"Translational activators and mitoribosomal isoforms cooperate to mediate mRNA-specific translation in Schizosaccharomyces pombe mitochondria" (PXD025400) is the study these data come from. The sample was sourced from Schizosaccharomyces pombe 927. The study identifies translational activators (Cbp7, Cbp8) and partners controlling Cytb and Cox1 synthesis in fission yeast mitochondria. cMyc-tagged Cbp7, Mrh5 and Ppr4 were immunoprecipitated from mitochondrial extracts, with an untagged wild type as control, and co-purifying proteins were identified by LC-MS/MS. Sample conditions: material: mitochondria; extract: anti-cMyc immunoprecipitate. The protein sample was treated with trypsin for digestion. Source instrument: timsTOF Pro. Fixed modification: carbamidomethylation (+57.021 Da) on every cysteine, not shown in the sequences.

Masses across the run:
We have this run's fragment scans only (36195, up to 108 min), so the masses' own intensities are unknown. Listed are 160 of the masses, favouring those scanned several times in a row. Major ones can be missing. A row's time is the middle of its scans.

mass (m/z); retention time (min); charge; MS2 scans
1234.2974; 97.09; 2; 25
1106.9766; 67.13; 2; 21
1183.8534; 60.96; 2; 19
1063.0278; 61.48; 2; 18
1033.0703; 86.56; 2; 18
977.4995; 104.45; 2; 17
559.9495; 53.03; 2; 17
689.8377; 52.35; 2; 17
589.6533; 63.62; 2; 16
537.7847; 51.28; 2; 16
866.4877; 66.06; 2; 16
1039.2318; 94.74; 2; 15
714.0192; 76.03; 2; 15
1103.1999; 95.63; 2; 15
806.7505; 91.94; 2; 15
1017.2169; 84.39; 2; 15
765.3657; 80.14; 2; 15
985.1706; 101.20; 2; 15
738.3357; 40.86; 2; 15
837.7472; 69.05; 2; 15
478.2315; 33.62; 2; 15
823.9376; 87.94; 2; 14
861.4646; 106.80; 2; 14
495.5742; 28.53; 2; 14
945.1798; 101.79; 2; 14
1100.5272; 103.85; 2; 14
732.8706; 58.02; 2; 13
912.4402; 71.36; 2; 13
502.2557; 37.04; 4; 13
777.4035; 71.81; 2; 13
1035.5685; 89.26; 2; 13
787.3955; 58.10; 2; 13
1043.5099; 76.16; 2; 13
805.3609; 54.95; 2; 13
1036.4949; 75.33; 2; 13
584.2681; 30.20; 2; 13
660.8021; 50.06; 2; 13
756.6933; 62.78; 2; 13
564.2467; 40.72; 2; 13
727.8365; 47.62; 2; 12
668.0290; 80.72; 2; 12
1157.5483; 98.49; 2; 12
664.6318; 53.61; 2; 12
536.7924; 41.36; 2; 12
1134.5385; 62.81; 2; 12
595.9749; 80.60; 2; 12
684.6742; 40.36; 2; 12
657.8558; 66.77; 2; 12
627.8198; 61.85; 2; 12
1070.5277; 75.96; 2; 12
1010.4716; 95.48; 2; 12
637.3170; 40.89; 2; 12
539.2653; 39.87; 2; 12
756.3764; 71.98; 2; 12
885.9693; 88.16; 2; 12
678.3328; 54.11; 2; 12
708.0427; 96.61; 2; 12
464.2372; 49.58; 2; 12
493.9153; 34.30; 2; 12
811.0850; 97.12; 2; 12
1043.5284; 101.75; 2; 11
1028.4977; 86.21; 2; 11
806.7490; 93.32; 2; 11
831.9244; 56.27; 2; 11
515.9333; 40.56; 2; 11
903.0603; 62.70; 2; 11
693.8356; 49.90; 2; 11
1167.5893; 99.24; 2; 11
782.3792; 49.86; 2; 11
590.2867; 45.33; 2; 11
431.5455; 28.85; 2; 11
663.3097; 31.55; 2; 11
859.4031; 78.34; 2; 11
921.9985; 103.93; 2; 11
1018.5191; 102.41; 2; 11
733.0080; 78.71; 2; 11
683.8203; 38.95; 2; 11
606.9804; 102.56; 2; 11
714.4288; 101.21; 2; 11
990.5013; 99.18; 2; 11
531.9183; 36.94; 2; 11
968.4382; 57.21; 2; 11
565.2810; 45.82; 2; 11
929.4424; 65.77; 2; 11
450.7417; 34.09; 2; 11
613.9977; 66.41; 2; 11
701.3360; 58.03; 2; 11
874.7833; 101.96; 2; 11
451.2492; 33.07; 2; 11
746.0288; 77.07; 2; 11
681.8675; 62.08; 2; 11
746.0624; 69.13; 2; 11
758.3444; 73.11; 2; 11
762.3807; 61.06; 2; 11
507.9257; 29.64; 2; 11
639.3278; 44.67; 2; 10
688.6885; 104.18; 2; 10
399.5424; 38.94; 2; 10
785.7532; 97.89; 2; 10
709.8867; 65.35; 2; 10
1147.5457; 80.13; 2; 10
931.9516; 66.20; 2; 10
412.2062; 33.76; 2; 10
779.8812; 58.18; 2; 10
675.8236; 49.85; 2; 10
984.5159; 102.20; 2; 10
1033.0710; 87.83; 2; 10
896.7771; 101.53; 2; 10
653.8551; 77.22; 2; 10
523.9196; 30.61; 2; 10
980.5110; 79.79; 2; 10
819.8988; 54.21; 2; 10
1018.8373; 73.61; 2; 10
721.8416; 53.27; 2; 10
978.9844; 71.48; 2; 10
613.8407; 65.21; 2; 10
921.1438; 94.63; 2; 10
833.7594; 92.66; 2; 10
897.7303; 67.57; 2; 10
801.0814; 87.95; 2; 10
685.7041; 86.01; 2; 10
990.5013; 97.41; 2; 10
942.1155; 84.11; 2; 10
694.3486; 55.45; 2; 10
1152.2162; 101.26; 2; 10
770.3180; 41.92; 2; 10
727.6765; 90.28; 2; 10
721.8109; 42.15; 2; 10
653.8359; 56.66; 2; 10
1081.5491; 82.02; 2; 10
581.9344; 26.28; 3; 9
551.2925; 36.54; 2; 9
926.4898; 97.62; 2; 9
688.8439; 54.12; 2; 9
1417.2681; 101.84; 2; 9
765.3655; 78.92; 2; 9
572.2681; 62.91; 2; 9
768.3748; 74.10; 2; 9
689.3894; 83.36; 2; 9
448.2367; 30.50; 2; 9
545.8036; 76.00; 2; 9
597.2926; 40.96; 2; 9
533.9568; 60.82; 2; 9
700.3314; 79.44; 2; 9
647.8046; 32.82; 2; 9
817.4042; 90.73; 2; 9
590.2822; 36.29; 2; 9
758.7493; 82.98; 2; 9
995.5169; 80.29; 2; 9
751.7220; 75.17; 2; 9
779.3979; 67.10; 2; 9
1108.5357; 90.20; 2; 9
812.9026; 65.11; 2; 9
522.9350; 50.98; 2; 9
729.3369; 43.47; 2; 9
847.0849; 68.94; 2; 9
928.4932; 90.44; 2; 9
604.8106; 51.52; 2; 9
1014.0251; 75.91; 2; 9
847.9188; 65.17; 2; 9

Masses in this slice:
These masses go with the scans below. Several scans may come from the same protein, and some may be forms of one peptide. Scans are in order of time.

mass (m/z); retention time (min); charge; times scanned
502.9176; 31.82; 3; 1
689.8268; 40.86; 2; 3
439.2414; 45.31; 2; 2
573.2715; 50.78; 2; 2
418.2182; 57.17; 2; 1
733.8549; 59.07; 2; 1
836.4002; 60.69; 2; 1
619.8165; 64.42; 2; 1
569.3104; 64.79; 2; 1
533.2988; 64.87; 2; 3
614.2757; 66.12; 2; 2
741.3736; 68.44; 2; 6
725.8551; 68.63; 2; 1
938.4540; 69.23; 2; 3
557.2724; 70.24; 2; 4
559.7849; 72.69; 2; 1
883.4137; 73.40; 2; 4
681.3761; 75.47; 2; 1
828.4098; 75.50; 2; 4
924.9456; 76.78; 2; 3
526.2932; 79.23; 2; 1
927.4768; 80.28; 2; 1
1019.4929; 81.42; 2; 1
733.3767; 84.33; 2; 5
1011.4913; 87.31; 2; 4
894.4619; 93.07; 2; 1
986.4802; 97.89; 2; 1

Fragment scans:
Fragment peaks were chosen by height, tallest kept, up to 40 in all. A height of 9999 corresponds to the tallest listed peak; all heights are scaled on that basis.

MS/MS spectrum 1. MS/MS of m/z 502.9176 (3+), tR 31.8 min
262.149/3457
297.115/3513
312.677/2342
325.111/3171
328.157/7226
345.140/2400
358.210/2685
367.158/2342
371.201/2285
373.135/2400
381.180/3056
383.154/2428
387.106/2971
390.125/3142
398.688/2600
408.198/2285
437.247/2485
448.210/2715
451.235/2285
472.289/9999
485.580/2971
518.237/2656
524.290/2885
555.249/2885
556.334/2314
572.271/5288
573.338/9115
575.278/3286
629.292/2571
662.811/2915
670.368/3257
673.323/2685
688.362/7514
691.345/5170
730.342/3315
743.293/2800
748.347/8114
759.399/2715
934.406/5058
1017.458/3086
Interpreted peaks:
mz,ion
262.149,y2 +SR
472.289,y4 +PL
573.338,y5 +T
688.362,y6 +D
759.399,y7 +A
748.347,b8
934.406,b10 +AD
518.237,b11++ +T
358.210,y3-NH3
371.201,y7-H2O++
328.157,b3-NH3
572.271,b6-H2O
673.323,b7-H2O
730.342,b8-H2O
1017.458,b11-H2O
345.140,int(TGAD)
Best candidate: KDTASSTGADTPLSR (90%)
Source protein: ATP-binding cassette transporter abc2 (abc2, Q10185)

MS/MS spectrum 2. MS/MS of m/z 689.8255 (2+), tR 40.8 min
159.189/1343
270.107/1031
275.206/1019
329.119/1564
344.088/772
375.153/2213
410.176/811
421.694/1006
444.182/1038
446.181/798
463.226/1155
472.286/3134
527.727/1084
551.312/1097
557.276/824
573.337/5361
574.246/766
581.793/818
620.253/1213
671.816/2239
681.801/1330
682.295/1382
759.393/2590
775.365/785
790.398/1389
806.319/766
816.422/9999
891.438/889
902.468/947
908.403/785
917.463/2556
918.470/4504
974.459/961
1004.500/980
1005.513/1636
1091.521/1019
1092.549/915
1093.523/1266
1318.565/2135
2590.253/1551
Relative to scan 1, the neutral mass is about 128.09 Da lighter. Shared peaks include scan 1's y4, y5 and y7. Moved by the same mass: that scan's b8 to 620.253 (b7 here), b10 to 806.319 (b9 here).
Interpreted peaks:
mz,ion
472.286,y4
573.337,y5 +T
759.393,y7 +AD
816.422,y8 +G
917.463,y9 +T
1004.500,y10 +S
1091.521,y11 +S
581.793,y12++ +A
375.153,b4
620.253,b7 +STG
806.319,b9 +AD
270.107,b3-H2O
Best candidate: DTASSTGADTPLSR (99%)
Source protein: ATP-binding cassette transporter abc2 (abc2, Q10185)

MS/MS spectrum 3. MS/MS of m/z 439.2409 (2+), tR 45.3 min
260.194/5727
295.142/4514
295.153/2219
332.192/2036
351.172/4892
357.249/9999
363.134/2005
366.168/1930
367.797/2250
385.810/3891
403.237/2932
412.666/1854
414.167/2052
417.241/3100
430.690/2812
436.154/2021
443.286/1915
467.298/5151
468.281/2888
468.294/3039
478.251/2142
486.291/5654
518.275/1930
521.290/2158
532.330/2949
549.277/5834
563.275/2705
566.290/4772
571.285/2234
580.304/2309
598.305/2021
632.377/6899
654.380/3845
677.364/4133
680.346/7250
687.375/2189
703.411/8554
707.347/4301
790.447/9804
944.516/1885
Interpreted peaks:
mz,ion
260.194,y2 +LK
357.249,y3 +P
632.377,y5 +FQ
703.411,y6 +A
790.447,y7 +S
467.298,y4-H2O
468.281,y4-NH3
Best candidate: SSAFQPLK (99%)
Source protein: Isocitrate dehydrogenase [NAD] subunit 1, mitochondrial (idh1, O13696)

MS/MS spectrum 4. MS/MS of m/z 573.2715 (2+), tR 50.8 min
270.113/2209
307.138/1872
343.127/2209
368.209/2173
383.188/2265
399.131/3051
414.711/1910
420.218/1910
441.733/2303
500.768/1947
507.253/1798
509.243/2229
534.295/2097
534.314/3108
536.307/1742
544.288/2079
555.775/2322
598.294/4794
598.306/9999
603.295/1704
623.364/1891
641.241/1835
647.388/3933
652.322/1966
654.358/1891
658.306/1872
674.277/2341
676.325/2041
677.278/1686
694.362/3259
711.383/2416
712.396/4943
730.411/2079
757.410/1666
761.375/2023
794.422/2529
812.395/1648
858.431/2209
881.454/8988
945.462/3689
Interpreted peaks:
mz,ion
598.306,y4
711.383,y5 +I
858.431,y6 +M[Oxidation]
945.462,y7 +S
647.388,y5-CH4SO
694.362,y5-NH3
794.422,y6-CH4SO
881.454,y7-CH4SO
270.113,b3-H2O
Best candidate: EASM[Oxidation]IYM[Oxidation]LR (99%)
Source protein: ATP-binding cassette transporter abc2 (abc2, Q10185)

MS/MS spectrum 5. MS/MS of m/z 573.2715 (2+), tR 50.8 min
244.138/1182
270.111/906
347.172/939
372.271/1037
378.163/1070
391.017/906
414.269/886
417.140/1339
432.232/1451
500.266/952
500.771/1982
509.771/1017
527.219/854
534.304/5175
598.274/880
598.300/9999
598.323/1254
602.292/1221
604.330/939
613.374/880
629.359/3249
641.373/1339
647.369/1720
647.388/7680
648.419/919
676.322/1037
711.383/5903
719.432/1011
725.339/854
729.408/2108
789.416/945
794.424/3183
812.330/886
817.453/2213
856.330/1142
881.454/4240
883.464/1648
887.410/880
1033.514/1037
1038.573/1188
Interpreted peaks:
mz,ion
598.300,y4
711.383,y5 +I
534.304,y4-CH4SO
647.388,y5-CH4SO
794.424,y6-CH4SO
881.454,y7-CH4SO
270.111,b3-H2O
417.140,b4-H2O
Best candidate: EASM[Oxidation]IYM[Oxidation]LR (90%)
Source protein: ATP-binding cassette transporter abc2 (abc2, Q10185)

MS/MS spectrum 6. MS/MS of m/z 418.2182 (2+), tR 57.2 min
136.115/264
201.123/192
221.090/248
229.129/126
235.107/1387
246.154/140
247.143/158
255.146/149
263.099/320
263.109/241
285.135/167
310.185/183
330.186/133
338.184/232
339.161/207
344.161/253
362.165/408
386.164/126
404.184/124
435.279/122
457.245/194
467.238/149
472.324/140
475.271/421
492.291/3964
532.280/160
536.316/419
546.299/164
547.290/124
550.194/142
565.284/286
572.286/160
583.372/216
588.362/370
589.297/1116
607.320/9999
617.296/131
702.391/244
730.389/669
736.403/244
Interpreted peaks:
mz,ion
246.154,y2 +AR
492.291,y4 +FV
607.320,y5 +D
229.129,y2-NH3
475.271,y4-NH3
702.391,y6-H2O
201.123,a2
247.143,int(FV)
Best candidate: DIDFVAR (90%)
Source protein: ATP-binding cassette transporter abc2 (abc2, Q10185)

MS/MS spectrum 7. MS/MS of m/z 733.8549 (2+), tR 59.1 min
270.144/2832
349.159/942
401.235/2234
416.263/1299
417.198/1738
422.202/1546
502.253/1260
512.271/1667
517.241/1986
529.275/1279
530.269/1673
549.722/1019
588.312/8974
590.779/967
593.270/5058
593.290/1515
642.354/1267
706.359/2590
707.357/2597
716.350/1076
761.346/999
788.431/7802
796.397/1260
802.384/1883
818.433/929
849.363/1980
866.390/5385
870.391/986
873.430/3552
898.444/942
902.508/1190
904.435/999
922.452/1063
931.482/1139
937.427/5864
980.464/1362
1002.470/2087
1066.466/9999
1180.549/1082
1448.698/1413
Interpreted peaks:
mz,ion
422.202,y3 +M[Oxidation]QK
593.270,y5 +GN
706.359,y6 +L
866.390,y7 +C
937.427,y8 +A
1066.466,y9 +E
401.235,b4
761.346,b7 +EAC
529.275,y5-CH4SO
642.354,y6-CH4SO
802.384,y7-CH4SO
849.363,y7-NH3
873.430,y8-CH4SO
1002.470,y9-CH4SO
270.144,b3-H2O
512.271,b5-H2O
Best candidate: SSLLEACLGNM[Oxidation]QK (99%)
Source protein: ATP-binding cassette transporter abc2 (abc2, Q10185)

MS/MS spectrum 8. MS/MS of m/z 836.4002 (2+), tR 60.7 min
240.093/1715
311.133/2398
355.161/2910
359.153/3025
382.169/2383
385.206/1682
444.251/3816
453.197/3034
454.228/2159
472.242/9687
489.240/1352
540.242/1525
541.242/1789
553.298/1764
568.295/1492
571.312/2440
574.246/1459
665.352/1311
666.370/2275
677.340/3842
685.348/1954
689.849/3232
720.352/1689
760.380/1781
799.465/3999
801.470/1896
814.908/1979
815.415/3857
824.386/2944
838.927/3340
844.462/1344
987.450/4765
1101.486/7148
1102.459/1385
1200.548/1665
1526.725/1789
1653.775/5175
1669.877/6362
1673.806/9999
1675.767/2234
Interpreted peaks:
mz,ion
677.340,y6
824.386,y7 +M[Oxidation]
987.450,y8 +Y
1101.486,y9 +N
1200.548,y10 +V
359.153,b4
472.242,b5 +I
571.312,b6 +V
685.348,b7 +N
760.380,y7-CH4SO
454.228,b5-H2O
553.298,b6-H2O
385.206,int(VGDI)
Best candidate: SVGDIVNYM[Oxidation]SVDTQK (90%)
Source protein: ATP-binding cassette transporter abc2 (abc2, Q10185)

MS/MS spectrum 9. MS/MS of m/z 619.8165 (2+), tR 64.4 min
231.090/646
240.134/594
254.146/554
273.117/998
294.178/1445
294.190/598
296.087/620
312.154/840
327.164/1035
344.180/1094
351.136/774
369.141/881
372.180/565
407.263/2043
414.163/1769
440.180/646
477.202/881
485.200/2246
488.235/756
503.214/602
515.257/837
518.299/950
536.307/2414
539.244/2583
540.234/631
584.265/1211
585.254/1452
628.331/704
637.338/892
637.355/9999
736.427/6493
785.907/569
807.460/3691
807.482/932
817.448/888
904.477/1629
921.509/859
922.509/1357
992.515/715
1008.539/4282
Interpreted peaks:
mz,ion
294.178,y2 +FK
407.263,y3 +I
536.307,y4 +E
637.355,y5 +T
736.427,y6 +V
807.460,y7 +A
921.509,y8 +N
1008.539,y9 +S
503.214,b5
518.299,y4-H2O
904.477,y8-NH3
414.163,b4-H2O
485.200,b5-H2O
584.265,b6-H2O
585.254,b6-NH3
273.117,int(SNA)
344.180,int(TEI)
Best candidate: ETSNAVTEIFK (99%)
Source protein: Isocitrate dehydrogenase [NAD] subunit 1, mitochondrial (idh1, O13696)

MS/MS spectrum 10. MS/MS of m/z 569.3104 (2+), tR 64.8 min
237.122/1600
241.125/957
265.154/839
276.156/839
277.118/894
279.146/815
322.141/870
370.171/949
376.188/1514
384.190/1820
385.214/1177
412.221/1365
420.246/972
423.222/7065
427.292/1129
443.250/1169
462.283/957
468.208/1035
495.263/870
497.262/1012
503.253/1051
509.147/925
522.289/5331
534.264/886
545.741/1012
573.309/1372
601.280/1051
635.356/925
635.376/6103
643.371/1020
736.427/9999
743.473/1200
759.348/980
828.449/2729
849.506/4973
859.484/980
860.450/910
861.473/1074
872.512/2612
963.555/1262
Interpreted peaks:
mz,ion
276.156,y2 +EK
423.222,y3 +F
522.289,y4 +V
635.376,y5 +I
736.427,y6 +T
849.506,y7 +L
963.555,y8 +N
503.253,b5
384.190,b4-H2O
277.118,int(FE)
376.188,int(VFE)
427.292,int(LTIV)
Best candidate: SSNLTIVFEK (99%)
Source protein: ATP-binding cassette transporter abc2 (abc2, Q10185)

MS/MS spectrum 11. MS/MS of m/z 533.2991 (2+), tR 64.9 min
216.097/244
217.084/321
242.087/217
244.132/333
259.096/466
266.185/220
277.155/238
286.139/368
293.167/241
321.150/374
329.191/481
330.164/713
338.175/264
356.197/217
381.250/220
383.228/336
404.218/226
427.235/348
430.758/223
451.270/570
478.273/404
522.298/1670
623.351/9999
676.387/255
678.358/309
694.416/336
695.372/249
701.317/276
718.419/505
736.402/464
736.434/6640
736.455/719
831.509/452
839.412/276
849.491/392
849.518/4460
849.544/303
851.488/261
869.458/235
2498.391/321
Interpreted peaks:
mz,ion
451.270,y3 +IYR
522.298,y4 +A
623.351,y5 +T
736.434,y6 +I
849.518,y7 +L
217.084,b2 +SE
330.164,b3 +L
321.150,y2-NH3
718.419,y6-H2O
831.509,y7-H2O
277.155,int(IY)
Best candidate: SELITAIYR (99%)
Source protein: ATP-binding cassette transporter abc2 (abc2, Q10185)

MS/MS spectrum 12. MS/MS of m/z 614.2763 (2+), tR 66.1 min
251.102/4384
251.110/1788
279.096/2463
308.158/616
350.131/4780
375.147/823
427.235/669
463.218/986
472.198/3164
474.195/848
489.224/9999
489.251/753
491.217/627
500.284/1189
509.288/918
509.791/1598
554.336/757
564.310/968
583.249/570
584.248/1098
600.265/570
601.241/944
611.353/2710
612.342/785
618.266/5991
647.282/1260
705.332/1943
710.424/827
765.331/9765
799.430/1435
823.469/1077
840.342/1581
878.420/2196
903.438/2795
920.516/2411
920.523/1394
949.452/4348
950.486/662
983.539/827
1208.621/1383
Interpreted peaks:
mz,ion
489.224,y4
618.266,y5 +E
765.331,y6 +F
878.420,y7 +L
949.452,y8 +A
279.096,b2 +DY
350.131,b3 +A
463.218,b4 +L
375.147,y3-NH3
472.198,y4-NH3
600.265,y5-H2O
601.241,y5-NH3
251.102,a2
Best candidate: DYALFEPGCR (99%)
Source protein: Isocitrate dehydrogenase [NAD] subunit 1, mitochondrial (idh1, O13696)

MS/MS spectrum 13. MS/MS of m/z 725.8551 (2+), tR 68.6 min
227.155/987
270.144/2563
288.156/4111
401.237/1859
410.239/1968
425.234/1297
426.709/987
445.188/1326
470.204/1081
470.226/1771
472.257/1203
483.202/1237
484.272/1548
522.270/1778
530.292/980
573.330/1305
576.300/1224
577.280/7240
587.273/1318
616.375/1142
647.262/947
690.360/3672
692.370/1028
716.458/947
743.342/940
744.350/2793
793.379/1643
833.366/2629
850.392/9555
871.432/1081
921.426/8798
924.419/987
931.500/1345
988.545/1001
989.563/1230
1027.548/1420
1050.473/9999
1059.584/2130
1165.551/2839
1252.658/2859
Against scan 7, the neutral mass is about 16.00 Da lighter. Recurring here: scan 7's b4. Moved by the same mass: that scan's y5 to 577.280, y6 to 690.360, y7 to 850.392, y8 to 921.426, y9 to 1050.473.
Interpreted peaks:
mz,ion
577.280,y5
690.360,y6 +L
850.392,y7 +C
921.426,y8 +A
1050.473,y9 +E
288.156,b3 +SSL
401.237,b4 +L
530.292,b5 +E
833.366,y7-NH3
270.144,b3-H2O
743.342,b7-H2O
445.188,int(CLGN)
Best candidate: SSLLEACLGNMQK (99%)
Source protein: ATP-binding cassette transporter abc2 (abc2, Q10185)

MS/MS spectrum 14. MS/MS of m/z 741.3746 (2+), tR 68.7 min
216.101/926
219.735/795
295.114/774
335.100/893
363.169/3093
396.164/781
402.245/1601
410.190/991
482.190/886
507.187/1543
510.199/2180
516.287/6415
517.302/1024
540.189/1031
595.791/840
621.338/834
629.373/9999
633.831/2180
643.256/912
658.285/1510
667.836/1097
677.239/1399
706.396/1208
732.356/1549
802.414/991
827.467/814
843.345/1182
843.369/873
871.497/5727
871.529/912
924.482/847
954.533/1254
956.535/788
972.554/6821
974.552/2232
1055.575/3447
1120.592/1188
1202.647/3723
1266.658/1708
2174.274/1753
Interpreted peaks:
mz,ion
402.245,y3 +NIR
516.287,y4 +N
629.373,y5 +I
871.497,y7 +EI
972.554,y8 +T
1266.658,y10 +FM[Oxidation]
633.831,y10++
216.101,b2 +SQ
363.169,b3 +F
510.199,b4 +M[Oxidation]
954.533,y8-H2O
1202.647,y10-CH4SO
732.356,prec-H2O++
295.114,int(FM[Oxidation])
Best candidate: SQFM[Oxidation]TEIINNIR (99%)
Source protein: ATP-binding cassette transporter abc2 (abc2, Q10185)

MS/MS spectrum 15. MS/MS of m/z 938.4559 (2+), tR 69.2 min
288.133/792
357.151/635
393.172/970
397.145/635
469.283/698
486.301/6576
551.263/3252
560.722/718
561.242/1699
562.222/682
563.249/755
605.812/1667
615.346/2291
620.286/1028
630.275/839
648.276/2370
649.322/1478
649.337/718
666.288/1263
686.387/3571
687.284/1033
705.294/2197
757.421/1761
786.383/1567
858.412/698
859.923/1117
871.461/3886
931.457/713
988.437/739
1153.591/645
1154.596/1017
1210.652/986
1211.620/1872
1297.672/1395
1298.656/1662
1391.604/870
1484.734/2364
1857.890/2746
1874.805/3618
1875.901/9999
Interpreted peaks:
mz,ion
486.301,y4
615.346,y5 +E
686.387,y6 +A
757.421,y7 +A
871.461,y8 +N
1153.591,y11 +PGQ
605.812,y12++ +G
1297.672,y13 +S
649.322,y13++
393.172,b4
666.288,b6 +WS
469.283,y4-NH3
288.133,b3-H2O
561.242,b5-H2O
648.276,b6-H2O
705.294,b7-H2O
1875.901,prec
Best candidate: GTFSWSGPGQNAAEPTLR (99%)
Source protein: ATP-binding cassette transporter abc2 (abc2, Q10185)

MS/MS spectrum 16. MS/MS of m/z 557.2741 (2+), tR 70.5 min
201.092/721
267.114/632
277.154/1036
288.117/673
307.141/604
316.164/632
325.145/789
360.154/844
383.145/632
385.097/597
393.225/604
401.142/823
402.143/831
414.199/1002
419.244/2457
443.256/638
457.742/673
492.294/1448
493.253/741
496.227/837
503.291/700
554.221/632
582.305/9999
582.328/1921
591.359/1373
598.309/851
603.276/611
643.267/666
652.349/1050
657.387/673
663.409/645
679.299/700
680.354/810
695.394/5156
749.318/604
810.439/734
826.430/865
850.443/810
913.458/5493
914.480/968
Interpreted peaks:
mz,ion
419.244,y3 +MLR
582.305,y4 +Y
695.394,y5 +I
826.430,y6 +M
913.458,y7 +S
288.117,b3 +EAS
401.142,b4-H2O
277.154,int(IY)
Best candidate: EASMIYMLR (99%)
Source protein: ATP-binding cassette transporter abc2 (abc2, Q10185)

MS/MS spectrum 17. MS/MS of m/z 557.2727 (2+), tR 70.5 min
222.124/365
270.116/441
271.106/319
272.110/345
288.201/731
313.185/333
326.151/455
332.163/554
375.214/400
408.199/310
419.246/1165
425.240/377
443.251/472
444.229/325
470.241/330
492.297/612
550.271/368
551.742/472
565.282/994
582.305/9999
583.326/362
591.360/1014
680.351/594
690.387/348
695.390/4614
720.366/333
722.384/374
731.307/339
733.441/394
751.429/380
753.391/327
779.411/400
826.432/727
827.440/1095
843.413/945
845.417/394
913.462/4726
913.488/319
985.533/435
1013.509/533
Same precursor as scan 16 and at about the same time. Shared peaks include that scan's y3, y4, y5, y6 and y7.
Interpreted peaks:
mz,ion
288.201,y2 +LR
419.246,y3 +M
582.305,y4 +Y
695.390,y5 +I
826.432,y6 +M
913.462,y7 +S
565.282,y4-NH3
332.163,int(SMI)
Best candidate: EASMIYMLR (99%)
Source protein: ATP-binding cassette transporter abc2 (abc2, Q10185)

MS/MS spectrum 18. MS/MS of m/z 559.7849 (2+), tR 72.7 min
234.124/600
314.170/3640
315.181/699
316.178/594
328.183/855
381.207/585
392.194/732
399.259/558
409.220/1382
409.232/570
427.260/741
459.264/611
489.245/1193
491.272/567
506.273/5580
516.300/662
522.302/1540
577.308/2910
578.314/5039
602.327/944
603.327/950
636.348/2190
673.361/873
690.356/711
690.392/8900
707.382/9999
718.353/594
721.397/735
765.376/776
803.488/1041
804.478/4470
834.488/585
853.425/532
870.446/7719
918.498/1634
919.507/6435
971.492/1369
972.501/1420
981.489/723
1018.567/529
Interpreted peaks:
mz,ion
409.220,y3 +FSR
522.302,y4 +I
636.348,y5 +N
707.382,y6 +A
870.446,y7 +Y
971.492,y8 +T
392.194,y3-NH3
690.356,y6-NH3
853.425,y7-NH3
972.501,y8 13C
Best candidate: FTYANIFSR (99%)
Source protein: ATP-binding cassette transporter abc2 (abc2, Q10185)

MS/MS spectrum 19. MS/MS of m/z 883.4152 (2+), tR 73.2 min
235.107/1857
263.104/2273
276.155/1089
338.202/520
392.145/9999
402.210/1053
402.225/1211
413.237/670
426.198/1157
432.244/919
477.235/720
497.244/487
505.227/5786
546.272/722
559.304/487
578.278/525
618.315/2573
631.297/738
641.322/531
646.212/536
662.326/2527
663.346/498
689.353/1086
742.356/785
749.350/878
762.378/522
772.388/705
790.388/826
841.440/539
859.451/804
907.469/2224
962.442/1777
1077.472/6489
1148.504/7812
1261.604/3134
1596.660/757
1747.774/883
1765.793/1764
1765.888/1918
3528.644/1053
Interpreted peaks:
mz,ion
276.155,y2 +EK
432.244,y4 +VG
662.326,y6 +TE
790.388,y7 +Q
962.442,y9 +GD
1077.472,y10 +D
1148.504,y11 +A
1261.604,y12 +L
631.297,y12++
263.104,b2 +DF
392.145,b3 +E
505.227,b4 +I
618.315,b5 +L
689.353,b6 +A
772.388,y7-H2O
235.107,a2
477.235,a4
413.237,int(ILAD)
Best candidate: DFEILADGDQTEVGEK (99%)
Source protein: ATP-binding cassette transporter abc2 (abc2, Q10185)

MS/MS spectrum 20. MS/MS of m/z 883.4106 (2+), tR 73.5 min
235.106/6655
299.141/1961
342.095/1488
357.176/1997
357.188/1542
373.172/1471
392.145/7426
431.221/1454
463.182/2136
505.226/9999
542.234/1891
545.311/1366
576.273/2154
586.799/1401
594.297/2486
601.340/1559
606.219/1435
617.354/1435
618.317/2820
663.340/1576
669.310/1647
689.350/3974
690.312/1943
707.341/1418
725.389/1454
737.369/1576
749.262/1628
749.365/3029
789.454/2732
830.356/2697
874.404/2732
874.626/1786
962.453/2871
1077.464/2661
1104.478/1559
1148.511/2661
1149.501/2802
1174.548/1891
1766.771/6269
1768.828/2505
The same precursor as scan 19 and at about the same time. Shared peaks include scan 19's b3, b4, b5, b6, y9, y10 and y11.
Interpreted peaks:
mz,ion
962.453,y9
1077.464,y10 +D
1148.511,y11 +A
392.145,b3 +DFE
505.226,b4 +I
618.317,b5 +L
689.350,b6 +A
1104.478,b10
235.106,a2
874.404,prec-H2O++
357.176,int(LADG)
Best candidate: DFEILADGDQTEVGEK (90%)
Source protein: ATP-binding cassette transporter abc2 (abc2, Q10185)

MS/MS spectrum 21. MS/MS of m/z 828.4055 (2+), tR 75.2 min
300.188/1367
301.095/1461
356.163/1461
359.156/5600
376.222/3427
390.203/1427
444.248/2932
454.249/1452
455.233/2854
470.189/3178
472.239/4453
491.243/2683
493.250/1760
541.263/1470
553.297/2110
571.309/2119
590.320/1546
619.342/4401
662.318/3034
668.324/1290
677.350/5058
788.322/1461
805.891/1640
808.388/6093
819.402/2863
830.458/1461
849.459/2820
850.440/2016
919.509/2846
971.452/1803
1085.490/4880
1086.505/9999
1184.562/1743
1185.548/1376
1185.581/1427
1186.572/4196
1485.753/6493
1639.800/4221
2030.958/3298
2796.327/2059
Relative to scan 8, the neutral mass is about 15.99 Da lighter. Recurring here: that scan's b4, b5, b6 and y6. Shifted by that mass: that scan's y7 to 808.388, y8 to 971.452, y9 to 1085.490, y10 to 1184.562.
Interpreted peaks:
mz,ion
376.222,y3 +TQK
491.243,y4 +D
590.320,y5 +V
677.350,y6 +S
808.388,y7 +M
971.452,y8 +Y
1085.490,y9 +N
1184.562,y10 +V
359.156,b4
472.239,b5 +I
571.309,b6 +V
553.297,b6-H2O
668.324,b7-NH3
444.248,a5
819.402,prec-H2O++
Best candidate: SVGDIVNYMSVDTQK (99%)
Source protein: ATP-binding cassette transporter abc2 (abc2, Q10185)

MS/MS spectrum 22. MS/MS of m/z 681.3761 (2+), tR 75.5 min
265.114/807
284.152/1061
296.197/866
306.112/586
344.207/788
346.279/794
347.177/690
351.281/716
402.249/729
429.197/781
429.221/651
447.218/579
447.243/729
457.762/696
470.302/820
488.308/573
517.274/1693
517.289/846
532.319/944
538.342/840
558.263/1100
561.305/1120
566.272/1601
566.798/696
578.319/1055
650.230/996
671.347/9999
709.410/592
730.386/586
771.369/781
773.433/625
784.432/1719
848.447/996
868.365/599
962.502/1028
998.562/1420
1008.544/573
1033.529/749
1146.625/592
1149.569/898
Interpreted peaks:
mz,ion
402.249,y4
517.274,y5 +D
671.347,y7 +PG
784.432,y8 +I
998.562,y10 +TL
265.114,b2 +YT
578.319,b5 +VTL
Best candidate: YTVTLIPGDGIGR (99%)
Source protein: Isocitrate dehydrogenase [NAD] subunit 1, mitochondrial (idh1, O13696)

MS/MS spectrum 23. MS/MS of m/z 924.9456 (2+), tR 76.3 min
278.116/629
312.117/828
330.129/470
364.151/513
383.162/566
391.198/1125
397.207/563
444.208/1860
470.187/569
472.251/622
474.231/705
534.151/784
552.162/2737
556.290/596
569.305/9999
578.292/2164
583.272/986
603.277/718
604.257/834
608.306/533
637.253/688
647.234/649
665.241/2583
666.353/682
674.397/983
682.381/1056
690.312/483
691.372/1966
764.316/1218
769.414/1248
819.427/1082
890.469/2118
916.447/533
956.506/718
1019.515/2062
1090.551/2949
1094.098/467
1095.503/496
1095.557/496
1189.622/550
Interpreted peaks:
mz,ion
472.251,y4
569.305,y5 +P
682.381,y6 +L
769.414,y7 +S
278.116,b2 +NY
391.198,b3 +L
474.231,b4-H2O
603.277,b5-H2O
604.257,b5-NH3
690.312,b6-H2O
Best candidate: NYLTESDAWSLPPAER (90%)
Source protein: ATP-binding cassette transporter abc2 (abc2, Q10185)

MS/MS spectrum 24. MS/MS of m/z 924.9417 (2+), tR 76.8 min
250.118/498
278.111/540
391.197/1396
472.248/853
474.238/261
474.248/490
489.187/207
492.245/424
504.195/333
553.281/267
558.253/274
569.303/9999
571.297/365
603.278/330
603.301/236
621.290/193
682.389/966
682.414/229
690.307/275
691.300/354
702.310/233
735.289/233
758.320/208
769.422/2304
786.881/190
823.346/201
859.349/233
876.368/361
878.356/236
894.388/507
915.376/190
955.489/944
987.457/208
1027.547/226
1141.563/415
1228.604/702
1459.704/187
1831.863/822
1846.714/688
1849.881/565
Same precursor as scan 23 and at about the same time. Recurring here: that scan's b2, b3, y4, y5, y6 and y7.
Interpreted peaks:
mz,ion
472.248,y4
569.303,y5 +P
682.389,y6 +L
769.422,y7 +S
955.489,y8 +W
1141.563,y10 +DA
1228.604,y11 +S
278.111,b2 +NY
391.197,b3 +L
492.245,b4 +T
621.290,b5 +E
823.346,b7 +SD
894.388,b8 +A
474.238,b4-H2O
603.278,b5-H2O
690.307,b6-H2O
691.300,b6-NH3
876.368,b8-H2O
250.118,a2
Best candidate: NYLTESDAWSLPPAER (99%)
Source protein: ATP-binding cassette transporter abc2 (abc2, Q10185)

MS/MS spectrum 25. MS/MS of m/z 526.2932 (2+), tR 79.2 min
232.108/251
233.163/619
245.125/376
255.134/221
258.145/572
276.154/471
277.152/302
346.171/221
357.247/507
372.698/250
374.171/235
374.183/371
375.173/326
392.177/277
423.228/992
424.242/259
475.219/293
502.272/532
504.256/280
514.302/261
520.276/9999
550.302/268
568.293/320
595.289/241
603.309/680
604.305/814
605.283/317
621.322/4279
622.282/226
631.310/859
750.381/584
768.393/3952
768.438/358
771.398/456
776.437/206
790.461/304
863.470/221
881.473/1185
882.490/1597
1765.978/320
Interpreted peaks:
mz,ion
276.154,y2 +EK
423.228,y3 +F
520.276,y4 +P
621.322,y5 +T
768.393,y6 +F
881.473,y7 +L
776.437,b7
258.145,y2-H2O
502.272,y4-H2O
603.309,y5-H2O
604.305,y5-NH3
750.381,y6-H2O
863.470,y7-H2O
514.302,b5-H2O
374.171,int(PFE)
475.219,int(TPFE)
Best candidate: GILFTPFEK (99%)
Source protein: Isocitrate dehydrogenase [NAD] subunit 1, mitochondrial (idh1, O13696)

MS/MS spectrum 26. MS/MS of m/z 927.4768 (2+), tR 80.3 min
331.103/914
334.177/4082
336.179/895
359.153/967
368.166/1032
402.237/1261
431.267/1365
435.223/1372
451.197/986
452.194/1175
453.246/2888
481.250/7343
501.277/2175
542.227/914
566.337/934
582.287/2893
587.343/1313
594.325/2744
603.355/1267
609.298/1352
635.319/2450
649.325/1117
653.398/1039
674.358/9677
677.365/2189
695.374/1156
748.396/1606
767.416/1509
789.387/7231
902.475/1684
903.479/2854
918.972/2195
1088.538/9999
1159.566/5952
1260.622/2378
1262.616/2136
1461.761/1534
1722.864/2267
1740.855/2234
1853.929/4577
Interpreted peaks:
mz,ion
674.358,y6
789.387,y7 +D
902.475,y8 +L
1088.538,y10 +GE
1159.566,y11 +A
1260.622,y12 +T
1740.855,y16
334.177,b3 +IYG
481.250,b4 +F
594.325,b5 +L
695.374,b6 +T
1722.864,y16-H2O
677.365,b6-H2O
748.396,b7-H2O
566.337,a5
918.972,prec-NH3++
Best candidate: IYGFLTAGELDSNAVQR (99%)
Source protein: ATP-binding cassette transporter abc2 (abc2, Q10185)

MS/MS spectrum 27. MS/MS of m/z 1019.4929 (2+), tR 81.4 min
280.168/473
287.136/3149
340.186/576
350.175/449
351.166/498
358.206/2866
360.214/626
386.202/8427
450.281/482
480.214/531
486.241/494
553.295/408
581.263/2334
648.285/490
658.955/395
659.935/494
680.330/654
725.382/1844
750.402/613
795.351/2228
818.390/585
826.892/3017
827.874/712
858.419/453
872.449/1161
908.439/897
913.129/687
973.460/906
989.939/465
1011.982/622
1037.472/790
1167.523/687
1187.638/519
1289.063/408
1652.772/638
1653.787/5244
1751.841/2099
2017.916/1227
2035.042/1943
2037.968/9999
Interpreted peaks:
mz,ion
480.214,y4
581.263,y5 +T
680.330,y6 +V
795.351,y7 +D
908.439,y8 +I
1037.472,y9 +E
1652.772,y14
826.892,y14++
1751.841,y15 +V
287.136,b3 +TAN
386.202,b4 +V
725.382,b7 +PIE
872.449,b8 +F
648.285,y11-H2O++
818.390,y14-NH3++
358.206,a4
2037.968,prec
340.186,int(PIE)
Best candidate: TANVPIEFEEIDVTGM[Oxidation]EK (99%)
Source protein: Isocitrate dehydrogenase [NAD] subunit 1, mitochondrial (idh1, O13696)

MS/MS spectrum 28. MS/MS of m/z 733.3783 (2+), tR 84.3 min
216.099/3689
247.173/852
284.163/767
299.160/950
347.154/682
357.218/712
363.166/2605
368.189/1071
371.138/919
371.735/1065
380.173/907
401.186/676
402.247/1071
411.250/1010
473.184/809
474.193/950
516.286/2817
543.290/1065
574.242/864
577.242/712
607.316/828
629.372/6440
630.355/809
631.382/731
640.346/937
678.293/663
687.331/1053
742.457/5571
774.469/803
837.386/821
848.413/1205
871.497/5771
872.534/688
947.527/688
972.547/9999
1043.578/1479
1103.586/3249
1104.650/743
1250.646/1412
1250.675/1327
Relative to scan 14, this peptide measures about 15.99 Da lighter. The peaks in common include that scan's b2, b3, y3, y4, y5, y7 and y8. Moved by the same mass: that scan's y10 to 1250.646.
Interpreted peaks:
mz,ion
402.247,y3 +NIR
516.286,y4 +N
629.372,y5 +I
742.457,y6 +I
371.735,y6++
871.497,y7 +E
972.547,y8 +T
1103.586,y9 +M
1250.646,y10 +F
216.099,b2 +SQ
363.166,b3 +F
837.386,b7
543.290,y9-H2O++
577.242,b5-H2O
Best candidate: SQFMTEIINNIR (99%)
Source protein: ATP-binding cassette transporter abc2 (abc2, Q10185)

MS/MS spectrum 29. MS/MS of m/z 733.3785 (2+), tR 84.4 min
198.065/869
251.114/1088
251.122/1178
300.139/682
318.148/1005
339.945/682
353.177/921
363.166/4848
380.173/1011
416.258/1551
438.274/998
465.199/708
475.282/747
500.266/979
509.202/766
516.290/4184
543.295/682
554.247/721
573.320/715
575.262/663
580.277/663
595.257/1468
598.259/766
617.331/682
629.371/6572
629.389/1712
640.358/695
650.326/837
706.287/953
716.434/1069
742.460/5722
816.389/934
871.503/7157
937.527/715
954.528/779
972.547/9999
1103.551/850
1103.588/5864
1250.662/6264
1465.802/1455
The same precursor as scan 28 and at about the same time. The peaks in common include scan 28's b3, y4, y5, y6, y7, y8, y9 and y10.
Interpreted peaks:
mz,ion
516.290,y4
629.371,y5 +I
742.460,y6 +I
871.503,y7 +E
972.547,y8 +T
1103.588,y9 +M
1250.662,y10 +F
363.166,b3 +SQF
595.257,b5 +MT
954.528,y8-H2O
543.295,y9-H2O++
706.287,b6-H2O
Best candidate: SQFMTEIINNIR (99%)
Source protein: ATP-binding cassette transporter abc2 (abc2, Q10185)

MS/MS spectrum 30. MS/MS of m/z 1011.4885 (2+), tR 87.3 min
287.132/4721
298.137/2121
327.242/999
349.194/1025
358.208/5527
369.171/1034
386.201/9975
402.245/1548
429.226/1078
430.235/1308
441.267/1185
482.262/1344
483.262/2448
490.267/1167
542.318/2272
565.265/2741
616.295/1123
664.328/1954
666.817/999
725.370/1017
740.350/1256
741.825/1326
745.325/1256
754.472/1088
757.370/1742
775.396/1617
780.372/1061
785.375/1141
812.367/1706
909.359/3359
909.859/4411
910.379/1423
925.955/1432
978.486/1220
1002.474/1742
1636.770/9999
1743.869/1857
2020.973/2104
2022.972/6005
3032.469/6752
Against scan 27, the neutral mass is about 16.01 Da lighter. Recurring here: scan 27's b3, b4 and b7. Shifted by that mass: that scan's y5 to 565.265, y6 to 664.328, y14 to 1636.770.
Interpreted peaks:
mz,ion
565.265,y5
664.328,y6 +V
1636.770,y14
287.132,b3 +TAN
386.201,b4 +V
483.262,b5 +P
725.370,b7 +IE
369.171,b4-NH3
358.208,a4
1002.474,prec-H2O++
616.295,int(PIEFE)
Best candidate: TANVPIEFEEIDVTGMEK (90%)
Source protein: Isocitrate dehydrogenase [NAD] subunit 1, mitochondrial (idh1, O13696)

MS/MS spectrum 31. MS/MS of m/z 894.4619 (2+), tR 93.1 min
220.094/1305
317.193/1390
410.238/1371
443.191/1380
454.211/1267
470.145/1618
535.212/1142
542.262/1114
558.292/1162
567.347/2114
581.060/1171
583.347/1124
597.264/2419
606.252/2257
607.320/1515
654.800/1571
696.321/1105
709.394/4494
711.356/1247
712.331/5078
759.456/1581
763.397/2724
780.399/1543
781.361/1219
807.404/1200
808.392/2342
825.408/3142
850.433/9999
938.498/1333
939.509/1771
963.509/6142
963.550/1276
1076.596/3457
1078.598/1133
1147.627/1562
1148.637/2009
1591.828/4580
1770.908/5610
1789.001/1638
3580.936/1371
Interpreted peaks:
mz,ion
763.397,y6
850.433,y7 +S
963.509,y8 +L
1076.596,y9 +I
1147.627,y10 +A
712.331,b8
825.408,b9 +I
938.498,b10 +L
807.404,b9-H2O
808.392,b9-NH3
567.347,int(PTAAIL)
1148.637,y10 13C
Best candidate: GEANPTAAILSACLMLR (90%)
Source protein: Isocitrate dehydrogenase [NAD] subunit 1, mitochondrial (idh1, O13696)

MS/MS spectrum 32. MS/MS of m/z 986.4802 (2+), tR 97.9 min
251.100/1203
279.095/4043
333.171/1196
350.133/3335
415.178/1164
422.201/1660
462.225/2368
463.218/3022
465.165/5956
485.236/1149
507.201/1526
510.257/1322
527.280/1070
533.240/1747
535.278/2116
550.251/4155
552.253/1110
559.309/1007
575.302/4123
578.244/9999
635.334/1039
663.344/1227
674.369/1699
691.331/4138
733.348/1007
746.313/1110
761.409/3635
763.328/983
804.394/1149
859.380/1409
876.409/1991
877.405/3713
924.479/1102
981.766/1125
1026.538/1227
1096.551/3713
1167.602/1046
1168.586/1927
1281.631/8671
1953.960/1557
Interpreted peaks:
mz,ion
333.171,y3 +EGK
462.225,y4 +E
575.302,y5 +I
674.369,y6 +V
761.409,y7 +S
924.479,y8 +Y
1096.551,y10 +AT
1167.602,y11 +A
1281.631,y12 +N
279.095,b2 +DY
350.133,b3 +A
465.165,b4 +D
578.244,b5 +L
691.331,b6 +I
876.409,b8 +NA
859.380,b8-NH3
251.100,a2
550.251,a5
463.218,int(YADL)
Best candidate: DYADLINAATYSVIEEGK (99%)
Source protein: Isocitrate dehydrogenase [NAD] subunit 1, mitochondrial (idh1, O13696)

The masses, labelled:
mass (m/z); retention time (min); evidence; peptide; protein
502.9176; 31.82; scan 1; KDTASSTGADTPLSR; abc2
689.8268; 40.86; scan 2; DTASSTGADTPLSR; abc2
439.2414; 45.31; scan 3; SSAFQPLK; idh1
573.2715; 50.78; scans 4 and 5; EASM[Oxidation]IYM[Oxidation]LR; abc2
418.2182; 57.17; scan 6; DIDFVAR; abc2
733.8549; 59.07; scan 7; SSLLEACLGNM[Oxidation]QK; abc2
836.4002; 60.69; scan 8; SVGDIVNYM[Oxidation]SVDTQK; abc2
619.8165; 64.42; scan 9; ETSNAVTEIFK; idh1
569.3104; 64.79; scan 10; SSNLTIVFEK; abc2
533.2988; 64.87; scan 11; SELITAIYR; abc2
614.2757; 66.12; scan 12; DYALFEPGCR; idh1
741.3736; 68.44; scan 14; SQFM[Oxidation]TEIINNIR; abc2
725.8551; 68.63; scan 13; SSLLEACLGNMQK; abc2
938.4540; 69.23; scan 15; GTFSWSGPGQNAAEPTLR; abc2
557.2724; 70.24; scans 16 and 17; EASMIYMLR; abc2
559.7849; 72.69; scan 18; FTYANIFSR; abc2
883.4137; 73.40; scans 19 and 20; DFEILADGDQTEVGEK; abc2
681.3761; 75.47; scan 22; YTVTLIPGDGIGR; idh1
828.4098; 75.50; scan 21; SVGDIVNYMSVDTQK; abc2
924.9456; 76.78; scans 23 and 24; NYLTESDAWSLPPAER; abc2
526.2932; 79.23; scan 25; GILFTPFEK; idh1
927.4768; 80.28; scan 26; IYGFLTAGELDSNAVQR; abc2
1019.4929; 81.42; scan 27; TANVPIEFEEIDVTGM[Oxidation]EK; idh1
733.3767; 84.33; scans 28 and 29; SQFMTEIINNIR; abc2
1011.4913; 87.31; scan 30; TANVPIEFEEIDVTGMEK; idh1
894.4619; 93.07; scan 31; GEANPTAAILSACLMLR; idh1
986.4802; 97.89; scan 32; DYADLINAATYSVIEEGK; idh1

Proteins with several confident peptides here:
- Scans 1, 2, 4, 5, 6, 7, 8, 10, 11, 13, 14, 15, 16, 17, 18, 19, 20, 21, 23, 24, 26, 28 and 29: 14 peptides of ATP-binding cassette transporter abc2 (abc2, Q10185). These scans cover residues 192-200, 216-241, 344-352, 366-380, 449-460, 565-581, 598-622, 638-650, 702-717, 787-795 and 826-840 of its 1478 residues.
- Scans 3, 9, 12, 22, 25, 27, 30, 31 and 32: 8 peptides of Isocitrate dehydrogenase [NAD] subunit 1, mitochondrial (idh1, O13696). These scans cover residues 9-16, 21-62, 87-95, 272-281, 291-307 and 313-330 of its 356 residues.